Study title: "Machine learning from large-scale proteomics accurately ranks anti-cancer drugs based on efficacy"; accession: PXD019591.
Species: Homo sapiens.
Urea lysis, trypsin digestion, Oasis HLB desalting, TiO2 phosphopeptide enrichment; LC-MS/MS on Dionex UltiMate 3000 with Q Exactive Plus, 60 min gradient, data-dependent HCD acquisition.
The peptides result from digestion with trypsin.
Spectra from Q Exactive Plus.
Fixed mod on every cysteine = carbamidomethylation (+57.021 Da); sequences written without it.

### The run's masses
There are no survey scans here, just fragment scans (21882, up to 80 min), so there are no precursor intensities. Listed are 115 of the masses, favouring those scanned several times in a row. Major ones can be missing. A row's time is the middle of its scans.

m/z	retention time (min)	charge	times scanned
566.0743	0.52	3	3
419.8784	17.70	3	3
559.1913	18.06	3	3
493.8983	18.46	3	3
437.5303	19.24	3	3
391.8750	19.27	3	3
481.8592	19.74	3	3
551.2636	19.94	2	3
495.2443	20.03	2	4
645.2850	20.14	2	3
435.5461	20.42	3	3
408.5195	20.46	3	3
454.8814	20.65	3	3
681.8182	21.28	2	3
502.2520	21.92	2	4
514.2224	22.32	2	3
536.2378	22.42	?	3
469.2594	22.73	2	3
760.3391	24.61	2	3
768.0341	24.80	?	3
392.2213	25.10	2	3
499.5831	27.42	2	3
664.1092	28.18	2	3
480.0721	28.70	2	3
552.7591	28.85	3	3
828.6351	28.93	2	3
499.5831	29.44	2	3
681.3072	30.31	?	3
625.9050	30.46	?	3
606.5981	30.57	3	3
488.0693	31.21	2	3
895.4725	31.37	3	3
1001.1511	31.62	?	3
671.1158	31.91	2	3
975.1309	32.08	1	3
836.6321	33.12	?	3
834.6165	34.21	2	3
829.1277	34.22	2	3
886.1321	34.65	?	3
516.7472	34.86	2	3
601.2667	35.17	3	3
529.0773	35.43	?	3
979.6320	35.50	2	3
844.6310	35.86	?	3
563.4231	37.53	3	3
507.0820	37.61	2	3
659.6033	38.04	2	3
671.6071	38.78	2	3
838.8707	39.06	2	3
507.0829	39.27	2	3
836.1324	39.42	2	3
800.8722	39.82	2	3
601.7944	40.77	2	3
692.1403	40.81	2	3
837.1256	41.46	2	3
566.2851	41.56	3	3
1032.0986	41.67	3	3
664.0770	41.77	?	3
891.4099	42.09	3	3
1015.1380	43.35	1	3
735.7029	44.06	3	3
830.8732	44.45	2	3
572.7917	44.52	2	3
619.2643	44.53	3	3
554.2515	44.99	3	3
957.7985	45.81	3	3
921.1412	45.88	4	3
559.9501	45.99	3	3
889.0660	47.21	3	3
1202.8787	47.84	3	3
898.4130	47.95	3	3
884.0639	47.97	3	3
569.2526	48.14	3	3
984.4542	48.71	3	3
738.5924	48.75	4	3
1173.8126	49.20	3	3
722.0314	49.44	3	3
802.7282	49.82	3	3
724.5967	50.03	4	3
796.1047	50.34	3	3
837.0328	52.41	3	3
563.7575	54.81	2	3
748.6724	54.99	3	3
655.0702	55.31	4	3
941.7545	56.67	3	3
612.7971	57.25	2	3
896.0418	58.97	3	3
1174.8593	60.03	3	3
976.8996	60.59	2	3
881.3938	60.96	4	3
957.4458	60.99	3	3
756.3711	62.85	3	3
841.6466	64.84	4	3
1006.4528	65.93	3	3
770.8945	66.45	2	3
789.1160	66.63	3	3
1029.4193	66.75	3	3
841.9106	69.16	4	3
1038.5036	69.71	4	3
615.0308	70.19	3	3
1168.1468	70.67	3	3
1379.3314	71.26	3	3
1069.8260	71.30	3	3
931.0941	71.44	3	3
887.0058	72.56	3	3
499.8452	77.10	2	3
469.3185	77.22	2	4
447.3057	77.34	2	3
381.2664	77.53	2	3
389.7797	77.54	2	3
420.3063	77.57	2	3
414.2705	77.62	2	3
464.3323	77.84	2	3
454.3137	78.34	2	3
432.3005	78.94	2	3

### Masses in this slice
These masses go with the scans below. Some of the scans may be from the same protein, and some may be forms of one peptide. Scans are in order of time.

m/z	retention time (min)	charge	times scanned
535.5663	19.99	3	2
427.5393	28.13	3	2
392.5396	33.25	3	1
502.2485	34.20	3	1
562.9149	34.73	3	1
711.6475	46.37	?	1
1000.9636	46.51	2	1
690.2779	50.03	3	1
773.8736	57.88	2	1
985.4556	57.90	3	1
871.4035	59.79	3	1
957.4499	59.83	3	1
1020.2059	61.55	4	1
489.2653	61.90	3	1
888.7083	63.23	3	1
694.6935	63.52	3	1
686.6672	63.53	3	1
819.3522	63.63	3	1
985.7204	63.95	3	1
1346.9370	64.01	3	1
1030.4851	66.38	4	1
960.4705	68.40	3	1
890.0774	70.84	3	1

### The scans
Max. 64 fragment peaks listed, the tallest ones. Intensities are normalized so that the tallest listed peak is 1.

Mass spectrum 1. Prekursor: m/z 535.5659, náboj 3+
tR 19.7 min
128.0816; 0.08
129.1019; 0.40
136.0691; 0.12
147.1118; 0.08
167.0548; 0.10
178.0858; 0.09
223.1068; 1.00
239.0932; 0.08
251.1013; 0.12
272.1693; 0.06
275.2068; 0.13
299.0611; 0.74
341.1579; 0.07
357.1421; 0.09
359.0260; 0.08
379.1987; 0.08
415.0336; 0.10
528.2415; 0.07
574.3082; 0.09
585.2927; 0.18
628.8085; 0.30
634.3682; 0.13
Top candidate: SYSPDGKES[Phospho]PSDKK, probability 80%; alternatively SYSPDGKESPS[Phospho]DKK, probability 5%
Labelled peaks for the first candidate:
223.11 a2
129.10 y1-H2O
628.81 y12-H3PO4(2+)
585.29 y11-H3PO4(2+)
275.21 y2
251.10 b2
147.11 y1
528.24 y9(2+)

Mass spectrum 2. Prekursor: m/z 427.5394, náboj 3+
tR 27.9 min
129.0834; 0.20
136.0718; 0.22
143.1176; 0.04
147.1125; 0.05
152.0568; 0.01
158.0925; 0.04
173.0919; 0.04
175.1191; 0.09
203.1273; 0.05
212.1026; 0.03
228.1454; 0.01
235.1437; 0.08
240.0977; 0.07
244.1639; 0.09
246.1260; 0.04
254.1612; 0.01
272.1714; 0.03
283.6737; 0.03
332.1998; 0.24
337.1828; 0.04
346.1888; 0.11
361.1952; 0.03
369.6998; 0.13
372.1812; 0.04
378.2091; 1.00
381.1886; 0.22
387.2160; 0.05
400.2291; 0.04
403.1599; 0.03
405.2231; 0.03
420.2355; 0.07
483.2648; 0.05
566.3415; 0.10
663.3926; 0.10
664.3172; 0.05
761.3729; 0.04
Top candidate: EQYVPPRS[Phospho]PK, probability 99%
Labelled peaks:
332.20 y6-H3PO4(2+)
381.19 y6(2+)
566.34 y5-H3PO4
663.39 y6-H3PO4
244.16 y2
240.10 b2-H2O
664.32 y5
147.11 y1
761.37 y6
372.18 y6-H2O(2+)
403.16 b3-H2O
283.67 y5-H3PO4(2+)

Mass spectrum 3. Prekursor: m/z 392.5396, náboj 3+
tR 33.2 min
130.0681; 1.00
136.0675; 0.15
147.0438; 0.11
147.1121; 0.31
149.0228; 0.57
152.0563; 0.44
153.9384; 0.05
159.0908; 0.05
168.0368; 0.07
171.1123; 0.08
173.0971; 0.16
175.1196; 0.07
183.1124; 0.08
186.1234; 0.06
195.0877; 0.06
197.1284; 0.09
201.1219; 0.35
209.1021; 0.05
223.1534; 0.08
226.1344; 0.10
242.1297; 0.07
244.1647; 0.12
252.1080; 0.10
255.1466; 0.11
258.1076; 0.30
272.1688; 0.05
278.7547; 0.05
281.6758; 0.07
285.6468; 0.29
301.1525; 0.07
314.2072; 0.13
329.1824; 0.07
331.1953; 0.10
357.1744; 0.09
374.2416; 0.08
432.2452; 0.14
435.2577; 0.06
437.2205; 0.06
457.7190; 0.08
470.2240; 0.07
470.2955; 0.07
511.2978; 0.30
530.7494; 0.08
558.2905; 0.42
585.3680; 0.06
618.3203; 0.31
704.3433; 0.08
Top candidate: no reliable match

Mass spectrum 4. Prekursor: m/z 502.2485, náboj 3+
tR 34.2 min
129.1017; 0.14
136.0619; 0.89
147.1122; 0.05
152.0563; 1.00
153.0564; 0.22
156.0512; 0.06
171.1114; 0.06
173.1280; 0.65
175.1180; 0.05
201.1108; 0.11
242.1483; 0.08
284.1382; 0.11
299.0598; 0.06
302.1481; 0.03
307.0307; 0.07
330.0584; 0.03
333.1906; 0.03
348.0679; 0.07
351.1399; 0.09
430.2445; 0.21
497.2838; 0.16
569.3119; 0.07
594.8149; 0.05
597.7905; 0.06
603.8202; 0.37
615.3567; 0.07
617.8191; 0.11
Top candidate: SLS[Phospho]SGHLQGKPWK, probability 80%; alternatively SLSS[Phospho]GHLQGKPWK, probability 15%; alternatively S[Phospho]LSSGHLQGKPWK, probability 5%
Labelled peaks for the first candidate:
173.13 a2
603.82 y11-H3PO4(2+)
430.24 y3
497.28 y8(2+)
129.10 y1-H2O
615.36 y5
569.31 y10(2+)
147.11 y1
333.19 y2

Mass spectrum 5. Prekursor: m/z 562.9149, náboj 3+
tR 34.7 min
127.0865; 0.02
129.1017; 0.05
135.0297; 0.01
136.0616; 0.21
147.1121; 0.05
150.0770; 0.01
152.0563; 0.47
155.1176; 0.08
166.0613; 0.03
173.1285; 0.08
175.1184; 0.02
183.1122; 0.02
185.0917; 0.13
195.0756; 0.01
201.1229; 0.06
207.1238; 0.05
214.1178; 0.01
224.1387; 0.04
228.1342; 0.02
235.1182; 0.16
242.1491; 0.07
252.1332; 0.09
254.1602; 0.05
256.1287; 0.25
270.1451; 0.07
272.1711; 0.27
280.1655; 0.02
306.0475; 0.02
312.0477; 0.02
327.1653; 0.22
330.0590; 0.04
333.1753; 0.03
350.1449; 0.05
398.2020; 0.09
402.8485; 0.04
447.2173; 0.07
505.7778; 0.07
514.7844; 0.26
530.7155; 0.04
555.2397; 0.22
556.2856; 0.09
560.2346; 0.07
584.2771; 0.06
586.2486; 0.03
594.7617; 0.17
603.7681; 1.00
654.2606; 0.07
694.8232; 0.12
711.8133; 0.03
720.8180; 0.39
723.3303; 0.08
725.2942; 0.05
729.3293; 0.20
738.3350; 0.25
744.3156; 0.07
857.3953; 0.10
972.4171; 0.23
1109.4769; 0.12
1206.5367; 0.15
Top candidate: ISS[Phospho]IPHDLCHNGEK, probability 98%
Labelled peaks:
603.77 y10(2+)
738.34 y13-H3PO4(2+)
972.42 y8
555.24 y9(2+)
594.76 y10-H2O(2+)
235.12 internal PH
1206.54 y10
1109.48 y9
694.82 y12-H3PO4(2+)
857.40 y7
173.13 a2
744.32 y6
447.22 y4
270.15 b3-H3PO4
201.12 b2
584.28 y5
129.10 y1-H2O
207.12 internal PH-CO
350.14 internal PHD
147.11 y1
333.18 y3
183.11 b2-H2O

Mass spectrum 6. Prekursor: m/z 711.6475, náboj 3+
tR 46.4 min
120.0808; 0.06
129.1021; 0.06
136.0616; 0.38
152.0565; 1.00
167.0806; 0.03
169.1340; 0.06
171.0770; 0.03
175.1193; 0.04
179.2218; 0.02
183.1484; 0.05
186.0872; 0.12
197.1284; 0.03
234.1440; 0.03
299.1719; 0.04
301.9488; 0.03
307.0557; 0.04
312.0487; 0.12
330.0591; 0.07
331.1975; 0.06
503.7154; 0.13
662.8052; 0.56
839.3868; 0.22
Top candidate: ANLACSPLGGGEPS[Phospho]PGAGEPSK, probability 60%; alternatively anything else, probability 40%
Labelled peaks:
503.72 y10(2+)
186.09 b2
331.20 y3
129.10 y1-H2O
299.17 b3
234.14 y2

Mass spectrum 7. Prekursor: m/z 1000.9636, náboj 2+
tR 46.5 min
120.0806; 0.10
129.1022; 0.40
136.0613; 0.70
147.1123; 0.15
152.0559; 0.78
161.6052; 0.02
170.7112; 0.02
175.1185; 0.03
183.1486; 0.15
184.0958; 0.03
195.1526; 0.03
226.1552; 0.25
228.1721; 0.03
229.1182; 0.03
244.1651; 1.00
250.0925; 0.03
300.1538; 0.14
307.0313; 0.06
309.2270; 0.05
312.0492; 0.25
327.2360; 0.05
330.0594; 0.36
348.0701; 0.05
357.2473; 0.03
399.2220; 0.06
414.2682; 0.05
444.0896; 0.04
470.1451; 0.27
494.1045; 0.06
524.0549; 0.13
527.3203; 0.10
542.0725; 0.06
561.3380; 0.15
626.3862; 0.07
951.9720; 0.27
Top candidate: KVVEAVNSDS[Phospho]DSEFGIPK, probability 45%; alternatively KVVEAVNS[Phospho]DSDSEFGIPK, probability 25%; alternatively KVVEAVNSDSDS[Phospho]EFGIPK, probability 25%
Labelled peaks for the first candidate:
244.17 y2
129.10 y1-H2O
951.97 precursor-H3PO4(2+)
226.16 y2-H2O
147.11 y1
561.34 y5
300.15 internal VEA
527.32 b5
120.08 imm(F)
626.39 b6
399.22 internal VVEA
309.23 b3-H2O
327.24 b3
414.27 y4
228.17 b2
357.25 y3

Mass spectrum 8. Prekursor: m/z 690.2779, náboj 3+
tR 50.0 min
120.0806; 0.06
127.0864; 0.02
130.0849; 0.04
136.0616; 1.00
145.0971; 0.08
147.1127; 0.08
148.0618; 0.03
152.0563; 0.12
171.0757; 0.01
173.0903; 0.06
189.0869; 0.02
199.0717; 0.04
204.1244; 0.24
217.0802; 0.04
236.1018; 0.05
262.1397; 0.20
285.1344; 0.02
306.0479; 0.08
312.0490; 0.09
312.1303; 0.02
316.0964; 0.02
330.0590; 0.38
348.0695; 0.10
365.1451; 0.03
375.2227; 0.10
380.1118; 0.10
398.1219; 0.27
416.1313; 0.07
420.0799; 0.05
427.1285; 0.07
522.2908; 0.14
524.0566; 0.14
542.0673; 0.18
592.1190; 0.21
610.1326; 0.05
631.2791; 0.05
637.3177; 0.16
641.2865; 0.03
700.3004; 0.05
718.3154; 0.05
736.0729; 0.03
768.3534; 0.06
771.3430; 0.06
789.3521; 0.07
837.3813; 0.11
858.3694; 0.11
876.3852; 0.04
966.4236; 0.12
Top candidate: ATSSHFSASEES[Phospho]MDFLDK, probability 95%
Labelled peaks:
262.14 y2
637.32 y5
522.29 y4
966.42 y8-H3PO4
837.38 y7-H3PO4
858.37 b9-H2O
375.22 y3
147.11 y1
145.10 a2
789.35 b8
120.08 imm(F)
173.09 b2
771.34 b8-H2O
768.35 y6
631.28 b6
718.32 b7
700.30 b7-H2O
876.39 b9
130.08 y1-NH3
312.13 internal SSH

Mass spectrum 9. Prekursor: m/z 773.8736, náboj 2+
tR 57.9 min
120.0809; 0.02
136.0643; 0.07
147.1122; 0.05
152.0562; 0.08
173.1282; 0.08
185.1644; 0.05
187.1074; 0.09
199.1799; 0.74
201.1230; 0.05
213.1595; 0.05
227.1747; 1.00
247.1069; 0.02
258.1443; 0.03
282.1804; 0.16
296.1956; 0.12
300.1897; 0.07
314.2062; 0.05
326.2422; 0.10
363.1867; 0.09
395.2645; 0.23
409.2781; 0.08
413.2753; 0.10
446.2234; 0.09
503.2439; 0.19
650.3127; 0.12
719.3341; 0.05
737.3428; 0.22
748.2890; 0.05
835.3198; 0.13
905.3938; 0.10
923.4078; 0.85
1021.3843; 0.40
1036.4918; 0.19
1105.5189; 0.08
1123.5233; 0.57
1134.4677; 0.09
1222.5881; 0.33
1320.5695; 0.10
Top candidate: ILVSIGESFGT[Phospho]SEK, probability 80%; alternatively ILVSIGESFGTS[Phospho]EK, probability 20%
Labelled peaks for the first candidate:
227.17 b2
923.41 y9-H3PO4
199.18 a2
1123.52 y11-H3PO4
1021.38 y9
1222.59 y12-H3PO4
395.26 b4-H2O
737.34 y7-H3PO4
503.24 y5-H3PO4
1036.49 y10-H3PO4
282.18 internal LVS-H2O
835.32 y7
650.31 y6-H3PO4
1320.57 y12
326.24 b3
413.28 b4
1134.47 y10
363.19 y3
446.22 y4-H3PO4
187.11 internal VS
173.13 internal SI-CO
300.19 internal LVS
748.29 y6
147.11 y1
185.16 internal LV-CO
213.16 internal LV
201.12 internal SI
258.14 y2-H2O
120.08 imm(F)

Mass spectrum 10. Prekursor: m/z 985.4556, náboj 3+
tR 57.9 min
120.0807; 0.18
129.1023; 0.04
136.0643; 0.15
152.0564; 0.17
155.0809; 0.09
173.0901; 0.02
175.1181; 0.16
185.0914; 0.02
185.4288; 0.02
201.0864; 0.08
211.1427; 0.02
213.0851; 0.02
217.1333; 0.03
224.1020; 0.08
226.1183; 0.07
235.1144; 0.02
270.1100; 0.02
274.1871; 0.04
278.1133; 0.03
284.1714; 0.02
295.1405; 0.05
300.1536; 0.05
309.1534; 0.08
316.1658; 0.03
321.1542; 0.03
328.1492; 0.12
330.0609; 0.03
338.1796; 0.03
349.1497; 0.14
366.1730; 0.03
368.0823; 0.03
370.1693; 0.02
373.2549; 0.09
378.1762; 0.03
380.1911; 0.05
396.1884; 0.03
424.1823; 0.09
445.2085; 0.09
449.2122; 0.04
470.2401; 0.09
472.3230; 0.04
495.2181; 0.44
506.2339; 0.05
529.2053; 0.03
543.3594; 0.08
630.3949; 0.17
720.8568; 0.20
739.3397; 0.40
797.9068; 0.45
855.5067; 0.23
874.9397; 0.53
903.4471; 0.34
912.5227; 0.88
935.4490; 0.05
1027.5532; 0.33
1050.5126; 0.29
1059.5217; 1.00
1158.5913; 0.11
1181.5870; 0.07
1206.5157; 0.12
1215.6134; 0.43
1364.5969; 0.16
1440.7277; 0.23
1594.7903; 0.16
Top candidate: AES[Phospho]PGAPFPGASGPGPGPGAGMDGPGASAVVVR, probability 99%
Labelled peaks:
1059.52 y25(2+)
912.52 y10
874.94 y20(2+)
797.91 y18(2+)
495.22 b6-H3PO4
1215.61 y13
739.34 b8-H3PO4
903.45 y21(2+)
1027.55 y11
1050.51 y25-H2O(2+)
1440.73 y16
855.51 y9
720.86 y16(2+)
120.08 imm(F)
630.39 y6
1594.79 y18
175.12 y1
1158.59 y12
373.25 y3
155.08 internal PG
424.18 b5-H3PO4
470.24 internal PGAPF
543.36 y5
309.15 internal GPGP
201.09 b2
226.12 internal PGA
1181.59 y27(2+)
380.19 internal PGPGA
472.32 y4
274.19 y2
529.21 internal PGAGMD
368.08 b3
316.17 internal APF
370.17 internal PGASG
270.11 b3-H3PO4
173.09 a2

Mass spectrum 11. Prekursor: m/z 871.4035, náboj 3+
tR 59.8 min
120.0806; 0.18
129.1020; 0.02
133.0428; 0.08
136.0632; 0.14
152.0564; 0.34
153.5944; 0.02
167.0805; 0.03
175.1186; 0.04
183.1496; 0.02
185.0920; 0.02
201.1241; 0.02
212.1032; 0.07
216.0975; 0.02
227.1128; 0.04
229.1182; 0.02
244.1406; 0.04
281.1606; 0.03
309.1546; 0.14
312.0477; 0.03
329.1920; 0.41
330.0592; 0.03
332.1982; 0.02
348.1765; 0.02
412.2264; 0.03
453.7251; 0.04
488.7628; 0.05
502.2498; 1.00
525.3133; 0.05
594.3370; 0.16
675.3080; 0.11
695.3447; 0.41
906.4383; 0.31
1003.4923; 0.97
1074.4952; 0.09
Top candidate: SRPALS[Phospho]PLGDIDFCPPNPGPDGPR, probability 90%
Labelled peaks:
502.25 y10(2+)
1003.49 y10
329.19 y3
695.34 y7
906.44 y9
120.08 imm(F)
594.34 b6-H3PO4
309.15 internal PPN
1074.50 b10
133.04 imm(C(cam))
212.10 internal PN
488.76 b10-H3PO4(2+)
525.31 b5
453.73 y9(2+)
175.12 y1
227.11 b2-NH3
244.14 b2
412.23 b4
348.18 y7(2+)
201.12 internal DI-CO
229.12 internal DI

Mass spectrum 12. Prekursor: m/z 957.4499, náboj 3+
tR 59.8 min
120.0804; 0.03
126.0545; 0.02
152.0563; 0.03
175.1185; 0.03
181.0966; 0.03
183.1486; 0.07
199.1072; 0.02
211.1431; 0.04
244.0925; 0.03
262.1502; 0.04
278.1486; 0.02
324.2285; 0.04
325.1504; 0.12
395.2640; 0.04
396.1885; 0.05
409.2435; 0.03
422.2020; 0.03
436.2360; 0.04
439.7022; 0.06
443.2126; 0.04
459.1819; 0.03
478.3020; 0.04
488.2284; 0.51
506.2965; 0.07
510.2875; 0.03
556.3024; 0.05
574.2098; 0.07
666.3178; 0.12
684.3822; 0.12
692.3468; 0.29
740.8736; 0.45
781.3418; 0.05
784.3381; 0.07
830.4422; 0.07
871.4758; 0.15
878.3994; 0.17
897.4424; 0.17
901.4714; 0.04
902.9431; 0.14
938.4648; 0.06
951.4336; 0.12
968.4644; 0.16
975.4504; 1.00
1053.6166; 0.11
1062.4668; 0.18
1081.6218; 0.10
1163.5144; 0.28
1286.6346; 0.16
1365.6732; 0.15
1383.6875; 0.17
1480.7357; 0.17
Top candidate: AGSNEDPILAPS[Phospho]GTPPPTIPPDETFGGR, probability 55%; alternatively AGSNEDPILAPSGT[Phospho]PPPTIPPDETFGGR, probability 40%
Labelled peaks for the first candidate:
975.45 y9
488.23 y9(2+)
740.87 y14(2+)
692.35 y13(2+)
878.40 y8
1383.69 y13
1480.74 y14
1286.63 y12
968.46 b10
1365.67 y13-H2O
902.94 y18-H3PO4(2+)
666.32 y6
325.15 y6-NH3(2+)
951.43 precursor-H2O(3+)
506.30 internal PPPTI
574.21 b6
784.34 b8
183.15 internal PI-CO
938.46 y19-H3PO4(2+)
439.70 y8(2+)
781.34 y7
211.14 internal PI
324.23 internal PIL
395.26 internal PILA
409.24 internal PPTI
459.18 b5
175.12 y1
181.10 internal TP-H2O
120.08 imm(F)
244.09 internal NE
199.11 internal TP

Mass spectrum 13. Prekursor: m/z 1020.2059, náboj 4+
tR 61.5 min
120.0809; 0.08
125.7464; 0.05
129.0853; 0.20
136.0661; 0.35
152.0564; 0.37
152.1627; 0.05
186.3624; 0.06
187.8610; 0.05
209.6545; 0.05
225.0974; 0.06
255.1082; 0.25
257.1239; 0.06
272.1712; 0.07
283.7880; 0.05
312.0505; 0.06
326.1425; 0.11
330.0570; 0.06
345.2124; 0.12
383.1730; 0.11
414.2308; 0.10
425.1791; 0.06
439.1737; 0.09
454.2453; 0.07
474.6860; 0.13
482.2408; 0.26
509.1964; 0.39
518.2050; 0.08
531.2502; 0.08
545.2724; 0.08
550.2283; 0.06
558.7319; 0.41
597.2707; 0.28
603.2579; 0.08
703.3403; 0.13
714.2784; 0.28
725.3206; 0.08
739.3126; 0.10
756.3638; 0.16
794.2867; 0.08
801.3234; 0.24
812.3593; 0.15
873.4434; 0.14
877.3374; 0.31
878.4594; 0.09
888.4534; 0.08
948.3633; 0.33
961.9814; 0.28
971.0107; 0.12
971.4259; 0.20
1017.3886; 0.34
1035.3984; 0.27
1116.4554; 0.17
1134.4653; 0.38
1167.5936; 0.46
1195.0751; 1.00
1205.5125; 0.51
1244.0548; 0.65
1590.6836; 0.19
Top candidate: HSSEESGYASVAGQSLPGPMVDQSPSVSTSFGLSAMS[Phospho]PTK, probability 85%; alternatively anything else, probability 15%
Labelled peaks:
1205.51 b12
558.73 b11-H2O(2+)
509.20 b10-H2O(2+)
1134.47 b11
1017.39 b10-H2O
948.36 b9
877.34 b8
714.28 b7
597.27 internal PGPMVD
1035.40 b10
482.24 internal PGPMV
801.32 y7
971.43 y9
1590.68 b16
1116.46 b11-H2O
873.44 y9-H3PO4
474.69 b9(2+)
703.34 y7-H3PO4
345.21 y3
383.17 internal PGPM
414.23 y4-H3PO4
739.31 b15(2+)
439.17 b8(2+)
545.27 y5-H3PO4
603.26 b12(2+)
518.21 b10(2+)
120.08 imm(F)
257.12 internal AGQ
225.10 b2

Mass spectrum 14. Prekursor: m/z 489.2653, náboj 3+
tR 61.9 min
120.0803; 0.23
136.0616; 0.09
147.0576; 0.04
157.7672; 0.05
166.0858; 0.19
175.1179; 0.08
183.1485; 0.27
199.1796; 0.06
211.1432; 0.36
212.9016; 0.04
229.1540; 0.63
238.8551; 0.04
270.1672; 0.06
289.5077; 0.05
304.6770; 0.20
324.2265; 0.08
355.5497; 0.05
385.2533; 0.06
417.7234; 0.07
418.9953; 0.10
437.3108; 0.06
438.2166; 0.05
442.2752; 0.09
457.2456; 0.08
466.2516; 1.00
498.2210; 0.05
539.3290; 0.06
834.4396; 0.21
Top candidate: LPLLPPES[Phospho]PGPLR, probability 99%
Labelled peaks:
466.25 y9-H3PO4(2+)
211.14 b2
183.15 a2
834.44 y8-H3PO4
304.68 y6-H3PO4(2+)
442.28 y4
175.12 y1
324.23 b3
417.72 y8-H3PO4(2+)
270.17 y5(2+)
539.33 y5
437.31 b4
385.25 y3

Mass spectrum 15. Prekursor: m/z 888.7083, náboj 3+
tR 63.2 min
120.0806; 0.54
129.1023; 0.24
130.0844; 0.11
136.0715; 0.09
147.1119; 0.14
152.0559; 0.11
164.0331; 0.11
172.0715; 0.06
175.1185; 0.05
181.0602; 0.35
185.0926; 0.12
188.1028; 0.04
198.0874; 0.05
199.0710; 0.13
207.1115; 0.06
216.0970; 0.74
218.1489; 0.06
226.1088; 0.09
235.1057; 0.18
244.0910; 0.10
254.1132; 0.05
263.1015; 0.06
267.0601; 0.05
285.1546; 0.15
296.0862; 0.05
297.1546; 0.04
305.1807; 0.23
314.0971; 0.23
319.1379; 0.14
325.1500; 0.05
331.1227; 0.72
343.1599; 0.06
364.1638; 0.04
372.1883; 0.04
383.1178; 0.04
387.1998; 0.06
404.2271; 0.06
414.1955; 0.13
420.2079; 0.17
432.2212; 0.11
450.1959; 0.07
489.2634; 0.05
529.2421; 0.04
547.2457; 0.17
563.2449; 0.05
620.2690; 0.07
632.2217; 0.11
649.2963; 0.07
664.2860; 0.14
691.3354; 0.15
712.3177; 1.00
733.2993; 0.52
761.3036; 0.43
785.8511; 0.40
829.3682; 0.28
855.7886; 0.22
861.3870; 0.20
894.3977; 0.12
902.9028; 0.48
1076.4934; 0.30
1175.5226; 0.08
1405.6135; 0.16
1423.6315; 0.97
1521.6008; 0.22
Top candidate: SQDFGNLFSFPSYSQKS[Phospho]EDDSAK, probability 98%
Labelled peaks:
712.32 y13-H3PO4(2+)
1423.63 y13-H3PO4
216.10 b2
331.12 b3
120.08 imm(F)
733.30 y7-H3PO4
902.90 y16-H3PO4(2+)
761.30 y13(2+)
785.85 y14-H3PO4(2+)
1076.49 y10-H3PO4
829.37 y15-H3PO4(2+)
129.10 y1-H2O
305.18 y3
314.10 b3-NH3
1521.60 y13
861.39 y8-H3PO4
235.11 internal FS
420.21 y4
285.15 internal GNL
691.34 internal PSYSQK
147.11 y1
319.14 internal FGN
199.07 b2-NH3
185.09 internal PS
432.22 internal FGNL
130.08 y1-NH3
632.22 b6-NH3
244.09 internal QD
620.27 y11-H3PO4(2+)
263.10 internal DF
172.07 internal GN
218.15 y2
207.11 internal FS-CO
198.09 b2-H2O
563.24 internal PSYSQ
188.10 a2

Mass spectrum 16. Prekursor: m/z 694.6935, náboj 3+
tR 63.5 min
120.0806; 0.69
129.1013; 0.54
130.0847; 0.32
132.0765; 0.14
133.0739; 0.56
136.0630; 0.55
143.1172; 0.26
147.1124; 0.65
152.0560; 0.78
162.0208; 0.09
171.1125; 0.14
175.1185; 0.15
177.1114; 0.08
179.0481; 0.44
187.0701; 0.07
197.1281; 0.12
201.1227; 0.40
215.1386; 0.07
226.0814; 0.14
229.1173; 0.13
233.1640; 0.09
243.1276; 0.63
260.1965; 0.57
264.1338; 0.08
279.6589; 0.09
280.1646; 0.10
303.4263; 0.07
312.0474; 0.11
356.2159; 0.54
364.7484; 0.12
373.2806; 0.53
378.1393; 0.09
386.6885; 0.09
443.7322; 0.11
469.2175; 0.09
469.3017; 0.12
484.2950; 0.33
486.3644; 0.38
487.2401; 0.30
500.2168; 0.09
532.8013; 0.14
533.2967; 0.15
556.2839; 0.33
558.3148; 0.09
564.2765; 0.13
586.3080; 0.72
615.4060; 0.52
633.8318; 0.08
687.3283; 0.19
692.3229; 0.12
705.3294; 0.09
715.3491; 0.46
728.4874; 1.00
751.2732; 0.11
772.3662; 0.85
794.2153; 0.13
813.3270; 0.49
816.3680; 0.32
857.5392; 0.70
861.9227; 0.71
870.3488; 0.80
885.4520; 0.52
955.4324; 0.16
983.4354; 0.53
Top candidate: FRNS[Phospho]VEGLNQEIEIIIK, probability 99%
Labelled peaks:
728.49 y6
772.37 b7-H3PO4
870.35 b7
586.31 b5-H3PO4
857.54 y7
120.08 imm(F)
147.11 y1
260.20 y2
129.10 y1-H2O
356.22 internal IEI
983.44 b8
373.28 y3
615.41 y5
885.45 b8-H3PO4
813.33 b6
715.35 b6-H3PO4
201.12 internal VE-CO
486.36 y4
484.30 y8-H2O(2+)
130.08 y1-NH3
487.24 b4-H3PO4
143.12 internal GL-CO
955.43 a8
171.11 internal GL
229.12 internal VE
564.28 b10-H3PO4(2+)
469.30 internal IEII
364.75 y6(2+)
386.69 b7-H3PO4(2+)
187.07 internal EG

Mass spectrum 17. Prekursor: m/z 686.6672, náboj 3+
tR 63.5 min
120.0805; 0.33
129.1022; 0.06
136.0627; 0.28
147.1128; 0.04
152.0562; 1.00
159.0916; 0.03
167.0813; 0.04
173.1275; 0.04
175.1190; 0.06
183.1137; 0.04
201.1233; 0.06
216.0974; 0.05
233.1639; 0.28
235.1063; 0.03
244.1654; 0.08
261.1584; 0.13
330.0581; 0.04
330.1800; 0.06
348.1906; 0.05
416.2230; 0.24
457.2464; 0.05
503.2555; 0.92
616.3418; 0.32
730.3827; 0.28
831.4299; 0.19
Top candidate: LFSLSNPS[Phospho]LSTTNLSGPSR, probability 30%; alternatively LFSLSNPSLS[Phospho]TTNLSGPSR, probability 30%; alternatively LFSLS[Phospho]NPSLSTTNLSGPSR, probability 15%; alternatively LFSLSNPSLST[Phospho]TNLSGPSR, probability 5%
Labelled peaks for the first candidate:
503.26 y5
120.08 imm(F)
616.34 y6
233.16 a2
730.38 y7
416.22 y4
831.43 y8
261.16 b2
330.18 b3-H2O
175.12 y1
201.12 internal SL
216.10 internal TN
348.19 b3
183.11 internal SL-H2O
173.13 internal SL-CO
235.11 internal FS

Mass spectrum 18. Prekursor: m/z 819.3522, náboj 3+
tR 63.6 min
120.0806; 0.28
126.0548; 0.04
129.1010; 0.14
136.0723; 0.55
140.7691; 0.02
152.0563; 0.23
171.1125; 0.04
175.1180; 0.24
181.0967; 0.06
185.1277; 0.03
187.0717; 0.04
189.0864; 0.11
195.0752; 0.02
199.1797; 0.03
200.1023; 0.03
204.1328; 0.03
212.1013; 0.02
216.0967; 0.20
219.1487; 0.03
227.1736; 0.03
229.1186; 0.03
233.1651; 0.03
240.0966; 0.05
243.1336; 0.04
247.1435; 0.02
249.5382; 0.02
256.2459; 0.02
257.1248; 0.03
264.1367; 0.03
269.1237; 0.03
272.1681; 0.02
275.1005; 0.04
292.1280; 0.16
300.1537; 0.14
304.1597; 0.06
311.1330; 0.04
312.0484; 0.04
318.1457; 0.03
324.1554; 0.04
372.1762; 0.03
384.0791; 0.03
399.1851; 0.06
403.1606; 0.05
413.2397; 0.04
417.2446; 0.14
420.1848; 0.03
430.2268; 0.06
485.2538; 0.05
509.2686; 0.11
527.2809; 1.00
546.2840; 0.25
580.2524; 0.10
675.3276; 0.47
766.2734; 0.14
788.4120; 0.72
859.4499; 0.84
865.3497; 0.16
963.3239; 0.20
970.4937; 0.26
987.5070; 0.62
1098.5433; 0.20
Top candidate: SES[Phospho]PDHMVSQYQQALEEIER, probability 65%; alternatively S[Phospho]ESPDHMVSQYQQALEEIER, probability 35%
Labelled peaks for the first candidate:
859.45 y7
788.41 y6
987.51 y8
675.33 y5
546.28 y4
175.12 y1
1098.54 y9-NH3
216.10 internal SQ
963.32 b8
865.35 b8-H3PO4
292.13 internal QY
417.24 y3
766.27 b7-H3PO4
189.09 a2
580.25 internal PDHMV
430.23 y7(2+)
304.16 y2
485.25 y8-H2O(2+)
243.13 internal LE
372.18 internal LEE
185.13 internal AL
420.18 internal QYQ
200.10 internal QA
257.12 internal QQ
318.15 internal MVS
384.08 b3

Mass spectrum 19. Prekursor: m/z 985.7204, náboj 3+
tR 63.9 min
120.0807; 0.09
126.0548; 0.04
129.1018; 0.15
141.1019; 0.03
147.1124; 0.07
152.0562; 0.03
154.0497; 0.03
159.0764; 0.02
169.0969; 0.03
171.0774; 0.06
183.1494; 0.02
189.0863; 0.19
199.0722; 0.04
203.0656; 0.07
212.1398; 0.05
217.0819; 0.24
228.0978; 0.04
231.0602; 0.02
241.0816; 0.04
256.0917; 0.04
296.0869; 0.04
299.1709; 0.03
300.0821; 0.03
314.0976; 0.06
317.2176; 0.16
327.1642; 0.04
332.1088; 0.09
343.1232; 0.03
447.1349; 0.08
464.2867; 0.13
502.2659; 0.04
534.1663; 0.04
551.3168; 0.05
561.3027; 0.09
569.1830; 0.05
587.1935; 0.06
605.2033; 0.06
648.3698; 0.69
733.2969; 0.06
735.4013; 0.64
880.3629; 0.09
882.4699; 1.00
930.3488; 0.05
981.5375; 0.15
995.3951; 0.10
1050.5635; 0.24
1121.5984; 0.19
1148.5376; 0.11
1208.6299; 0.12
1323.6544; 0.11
Top candidate: SEDDSAKFDS[Phospho]NEEDSAS[Phospho]VFSPSFGLK, probability 98%
Labelled peaks:
882.47 y8
648.37 y6
735.40 y7
217.08 b2
1050.56 y10-H3PO4
1121.60 y11-H3PO4
189.09 a2
317.22 y3
129.10 y1-H2O
981.54 y9
464.29 y4
1208.63 y12-H3PO4
1148.54 y10
1323.65 y13-H3PO4
995.40 b9
880.36 b8
561.30 y11-H3PO4(2+)
120.08 imm(F)
332.11 b3
447.13 b4
147.11 y1
203.07 internal DS
605.20 b6
587.19 b6-H2O
314.10 b3-H2O
733.30 b7
551.32 y5
534.17 b5
502.27 internal PSFGL
199.07 b2-H2O
159.08 internal SA
231.06 internal DD

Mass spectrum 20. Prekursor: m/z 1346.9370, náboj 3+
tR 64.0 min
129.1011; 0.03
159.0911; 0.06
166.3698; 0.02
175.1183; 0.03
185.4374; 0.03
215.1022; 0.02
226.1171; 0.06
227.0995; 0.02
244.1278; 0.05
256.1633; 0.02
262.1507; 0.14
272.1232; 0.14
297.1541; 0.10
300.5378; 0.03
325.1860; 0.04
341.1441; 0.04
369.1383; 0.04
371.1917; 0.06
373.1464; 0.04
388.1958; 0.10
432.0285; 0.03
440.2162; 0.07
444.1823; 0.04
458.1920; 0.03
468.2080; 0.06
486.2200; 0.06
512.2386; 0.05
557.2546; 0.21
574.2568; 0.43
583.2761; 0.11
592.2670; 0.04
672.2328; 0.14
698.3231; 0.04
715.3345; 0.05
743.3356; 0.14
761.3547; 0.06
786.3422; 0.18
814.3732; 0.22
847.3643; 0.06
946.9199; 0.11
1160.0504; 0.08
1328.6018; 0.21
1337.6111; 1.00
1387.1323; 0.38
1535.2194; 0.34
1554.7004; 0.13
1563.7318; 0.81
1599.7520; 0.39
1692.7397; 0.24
Top candidate: unknown

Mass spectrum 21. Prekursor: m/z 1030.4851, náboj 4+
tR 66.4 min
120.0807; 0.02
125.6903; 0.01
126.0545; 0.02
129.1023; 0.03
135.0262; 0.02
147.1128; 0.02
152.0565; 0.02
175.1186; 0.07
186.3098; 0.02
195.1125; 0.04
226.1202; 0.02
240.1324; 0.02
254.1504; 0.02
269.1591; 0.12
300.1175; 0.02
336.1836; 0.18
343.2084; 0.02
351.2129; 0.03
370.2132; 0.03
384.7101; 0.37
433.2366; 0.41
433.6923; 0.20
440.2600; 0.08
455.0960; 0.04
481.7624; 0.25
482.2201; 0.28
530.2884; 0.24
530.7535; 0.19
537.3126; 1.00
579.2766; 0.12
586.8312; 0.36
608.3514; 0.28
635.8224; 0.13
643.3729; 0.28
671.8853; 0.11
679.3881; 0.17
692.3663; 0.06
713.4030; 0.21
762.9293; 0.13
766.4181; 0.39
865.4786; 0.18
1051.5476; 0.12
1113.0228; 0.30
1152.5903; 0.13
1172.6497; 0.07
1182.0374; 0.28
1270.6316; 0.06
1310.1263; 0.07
Top candidate: GS[Phospho]PPRPPPPPPLLGTVSS[Phospho]PSSS[Phospho]PTHLWTGEVSAAPPPAR, probability 40%; alternatively GS[Phospho]PPRPPPPPPLLGTVSS[Phospho]PSS[Phospho]SPTHLWTGEVSAAPPPAR, probability 10%; alternatively GS[Phospho]PPRPPPPPPLLGTVS[Phospho]SPSSS[Phospho]PTHLWTGEVSAAPPPAR, probability 10%; alternatively GS[Phospho]PPRPPPPPPLLGTVSS[Phospho]PS[Phospho]SSPTHLWTGEVSAAPPPAR, probability 5%; alternatively anything else, probability 35%
Labelled peaks for the first candidate:
537.31 y5
433.24 b9-H3PO4(2+)
766.42 y8
384.71 b8-H3PO4(2+)
586.83 b12-H3PO4(2+)
1113.02 y21(2+)
608.35 y6
643.37 b13-H3PO4(2+)
482.22 b9(2+)
481.76 b10-H3PO4(2+)
433.69 b8(2+)
530.75 b10(2+)
865.48 y9
336.18 b7-H3PO4(2+)
679.39 y7
635.82 b12(2+)
1152.59 y12
269.16 y5(2+)
579.28 b11(2+)
1051.55 y11
671.89 b14-H3PO4(2+)
440.26 y4
175.12 y1
1172.65 b12-H3PO4
692.37 b13(2+)
1270.63 b12
195.11 internal PP
351.21 internal PPR
343.21 y3
240.13 internal AAP

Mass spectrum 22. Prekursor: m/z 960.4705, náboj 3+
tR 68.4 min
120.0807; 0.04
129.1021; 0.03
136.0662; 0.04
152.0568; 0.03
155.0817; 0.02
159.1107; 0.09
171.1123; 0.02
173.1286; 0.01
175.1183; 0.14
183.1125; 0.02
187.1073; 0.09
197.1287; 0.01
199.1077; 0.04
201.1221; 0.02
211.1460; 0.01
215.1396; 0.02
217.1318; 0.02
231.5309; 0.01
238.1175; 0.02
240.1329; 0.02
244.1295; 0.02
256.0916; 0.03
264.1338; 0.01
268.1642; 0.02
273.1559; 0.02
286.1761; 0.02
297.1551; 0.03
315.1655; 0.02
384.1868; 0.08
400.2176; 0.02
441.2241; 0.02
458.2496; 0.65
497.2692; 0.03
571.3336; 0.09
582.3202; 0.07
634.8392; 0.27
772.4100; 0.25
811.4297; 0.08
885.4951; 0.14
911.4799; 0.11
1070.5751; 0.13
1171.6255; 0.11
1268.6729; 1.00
Top candidate: SVVNS[Phospho]ITGSSNVGDTLPTGQLSNIPWR, probability 35%; alternatively SVVNSITGSS[Phospho]NVGDTLPTGQLSNIPWR, probability 15%; alternatively SVVNSITGSSNVGDT[Phospho]LPTGQLSNIPWR, probability 15%; alternatively SVVNSITGS[Phospho]SNVGDTLPTGQLSNIPWR, probability 15%; alternatively anything else, probability 20%
Labelled peaks for the first candidate:
1268.67 y11
458.25 y3
634.84 y11(2+)
772.41 y6
175.12 y1
885.50 y7
1070.58 y9
1171.63 y10
187.11 b2
159.11 a2
571.33 y4
384.19 internal PTGQ
582.32 b6-H3PO4
199.11 internal PT
497.27 internal PTGQL
297.16 internal LSN-H2O
171.11 internal PT-CO
441.22 y3-NH3
400.22 b4
315.17 internal LSN
286.18 b3
215.14 internal IT
268.16 b3-H2O
183.11 internal LS-H2O
201.12 internal LS
197.13 internal IT-H2O
211.15 internal LP
173.13 internal LS-CO

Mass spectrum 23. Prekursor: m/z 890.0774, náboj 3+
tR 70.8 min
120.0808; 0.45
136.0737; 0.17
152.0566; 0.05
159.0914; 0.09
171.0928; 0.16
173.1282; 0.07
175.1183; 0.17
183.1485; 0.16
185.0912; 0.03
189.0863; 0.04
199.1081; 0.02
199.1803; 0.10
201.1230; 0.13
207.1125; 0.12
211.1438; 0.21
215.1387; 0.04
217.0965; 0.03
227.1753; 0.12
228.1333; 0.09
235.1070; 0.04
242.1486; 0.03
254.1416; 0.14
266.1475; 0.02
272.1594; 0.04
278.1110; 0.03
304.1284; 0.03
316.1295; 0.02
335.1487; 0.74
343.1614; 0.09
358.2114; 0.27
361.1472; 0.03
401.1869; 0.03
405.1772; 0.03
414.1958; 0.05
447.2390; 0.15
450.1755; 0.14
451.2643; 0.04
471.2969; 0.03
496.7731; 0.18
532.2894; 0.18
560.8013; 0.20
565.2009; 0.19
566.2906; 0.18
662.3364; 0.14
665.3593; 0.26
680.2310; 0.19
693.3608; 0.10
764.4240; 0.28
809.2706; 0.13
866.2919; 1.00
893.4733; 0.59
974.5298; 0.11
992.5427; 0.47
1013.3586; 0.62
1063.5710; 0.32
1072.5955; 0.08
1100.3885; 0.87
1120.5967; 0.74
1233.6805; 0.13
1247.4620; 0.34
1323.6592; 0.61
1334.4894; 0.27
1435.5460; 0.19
Top candidate: SILHDVVEVAGLTSFSFGEDDDCR, probability 99%
Labelled peaks:
866.29 y7
1100.39 y9
1120.60 b11
335.15 y2
1013.36 y8
893.47 b8
992.54 b9
120.08 imm(F)
1247.46 y10
1063.57 b10
764.42 b7
1334.49 y11
665.36 b6
560.80 b11(2+)
1435.55 y12
565.20 y4
680.23 y5
532.29 b10(2+)
566.29 b5
496.77 b9(2+)
175.12 y1
447.24 b8(2+)
450.18 y3
809.27 y6
1233.68 b12
201.12 b2
207.11 internal SF-CO
227.18 internal IL
974.53 b9-H2O
199.18 internal IL-CO
228.13 internal VAG
173.13 a2
451.26 b4
235.11 internal SF
215.14 internal LT
272.16 internal GLT
189.09 internal TS
217.10 internal SF-H2O
242.15 internal AGL

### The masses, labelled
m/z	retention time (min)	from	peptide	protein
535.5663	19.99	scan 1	SYSPDGKES[Phospho]PSDKK (site uncertain)	MATR3
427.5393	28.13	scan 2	EQYVPPRS[Phospho]PK	LARP4
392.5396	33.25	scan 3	unknown	-
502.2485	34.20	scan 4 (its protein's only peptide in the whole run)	SLS[Phospho]SGHLQGKPWK (site uncertain)	CEP41 (rests on one peptide)
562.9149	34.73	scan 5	ISS[Phospho]IPHDLCHNGEK	STIM2
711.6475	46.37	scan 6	ANLACSPLGGGEPS[Phospho]PGAGEPSK (uncertain)	PRR12, if the peptide is right
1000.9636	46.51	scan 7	KVVEAVNSDS[Phospho]DSEFGIPK (site uncertain)	TOP2B
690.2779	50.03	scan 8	ATSSHFSASEES[Phospho]MDFLDK	ZMYND8
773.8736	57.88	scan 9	ILVSIGESFGT[Phospho]SEK (site uncertain)	RB1
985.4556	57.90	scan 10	AES[Phospho]PGAPFPGASGPGPGPGAGMDGPGASAVVVR	SHANK3
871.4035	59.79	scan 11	SRPALS[Phospho]PLGDIDFCPPNPGPDGPR	PRR12
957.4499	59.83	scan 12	AGSNEDPILAPS[Phospho]GTPPPTIPPDETFGGR (site uncertain)	PELP1
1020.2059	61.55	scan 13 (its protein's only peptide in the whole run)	HSSEESGYASVAGQSLPGPMVDQSPSVSTSFGLSAMS[Phospho]PTK	ZBTB16 (rests on one peptide)
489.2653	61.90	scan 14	LPLLPPES[Phospho]PGPLR	SCRIB
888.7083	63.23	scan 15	SQDFGNLFSFPSYSQKS[Phospho]EDDSAK	TOP2B
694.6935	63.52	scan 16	FRNS[Phospho]VEGLNQEIEIIIK	FAM117B
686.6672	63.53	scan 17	LFSLSNPS[Phospho]LSTTNLSGPSR (site uncertain)	CRTC3
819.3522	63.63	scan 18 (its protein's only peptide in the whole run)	SES[Phospho]PDHMVSQYQQALEEIER (site uncertain)	MORC3 (rests on one peptide)
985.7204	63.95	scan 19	SEDDSAKFDS[Phospho]NEEDSAS[Phospho]VFSPSFGLK	TOP2B
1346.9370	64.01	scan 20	unknown	-
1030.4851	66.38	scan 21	GS[Phospho]PPRPPPPPPLLGTVSS[Phospho]PSSS[Phospho]PTHLWTGEVSAAPPPAR (only a guess)	FAM117B, if the peptide is right
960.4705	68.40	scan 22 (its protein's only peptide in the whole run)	SVVNS[Phospho]ITGSSNVGDTLPTGQLSNIPWR (only a guess)	AP3M1, if the peptide is right (rests on one peptide)
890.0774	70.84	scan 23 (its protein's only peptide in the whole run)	SILHDVVEVAGLTSFSFGEDDDCR	SPAG7 (rests on one peptide)

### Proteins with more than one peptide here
- Scans 7, 15 and 19: 3 peptides of DNA topoisomerase 2-beta (TOP2B, Q02880). These scans cover residues 1441-1482 and 1515-1532 of its 1626 residues.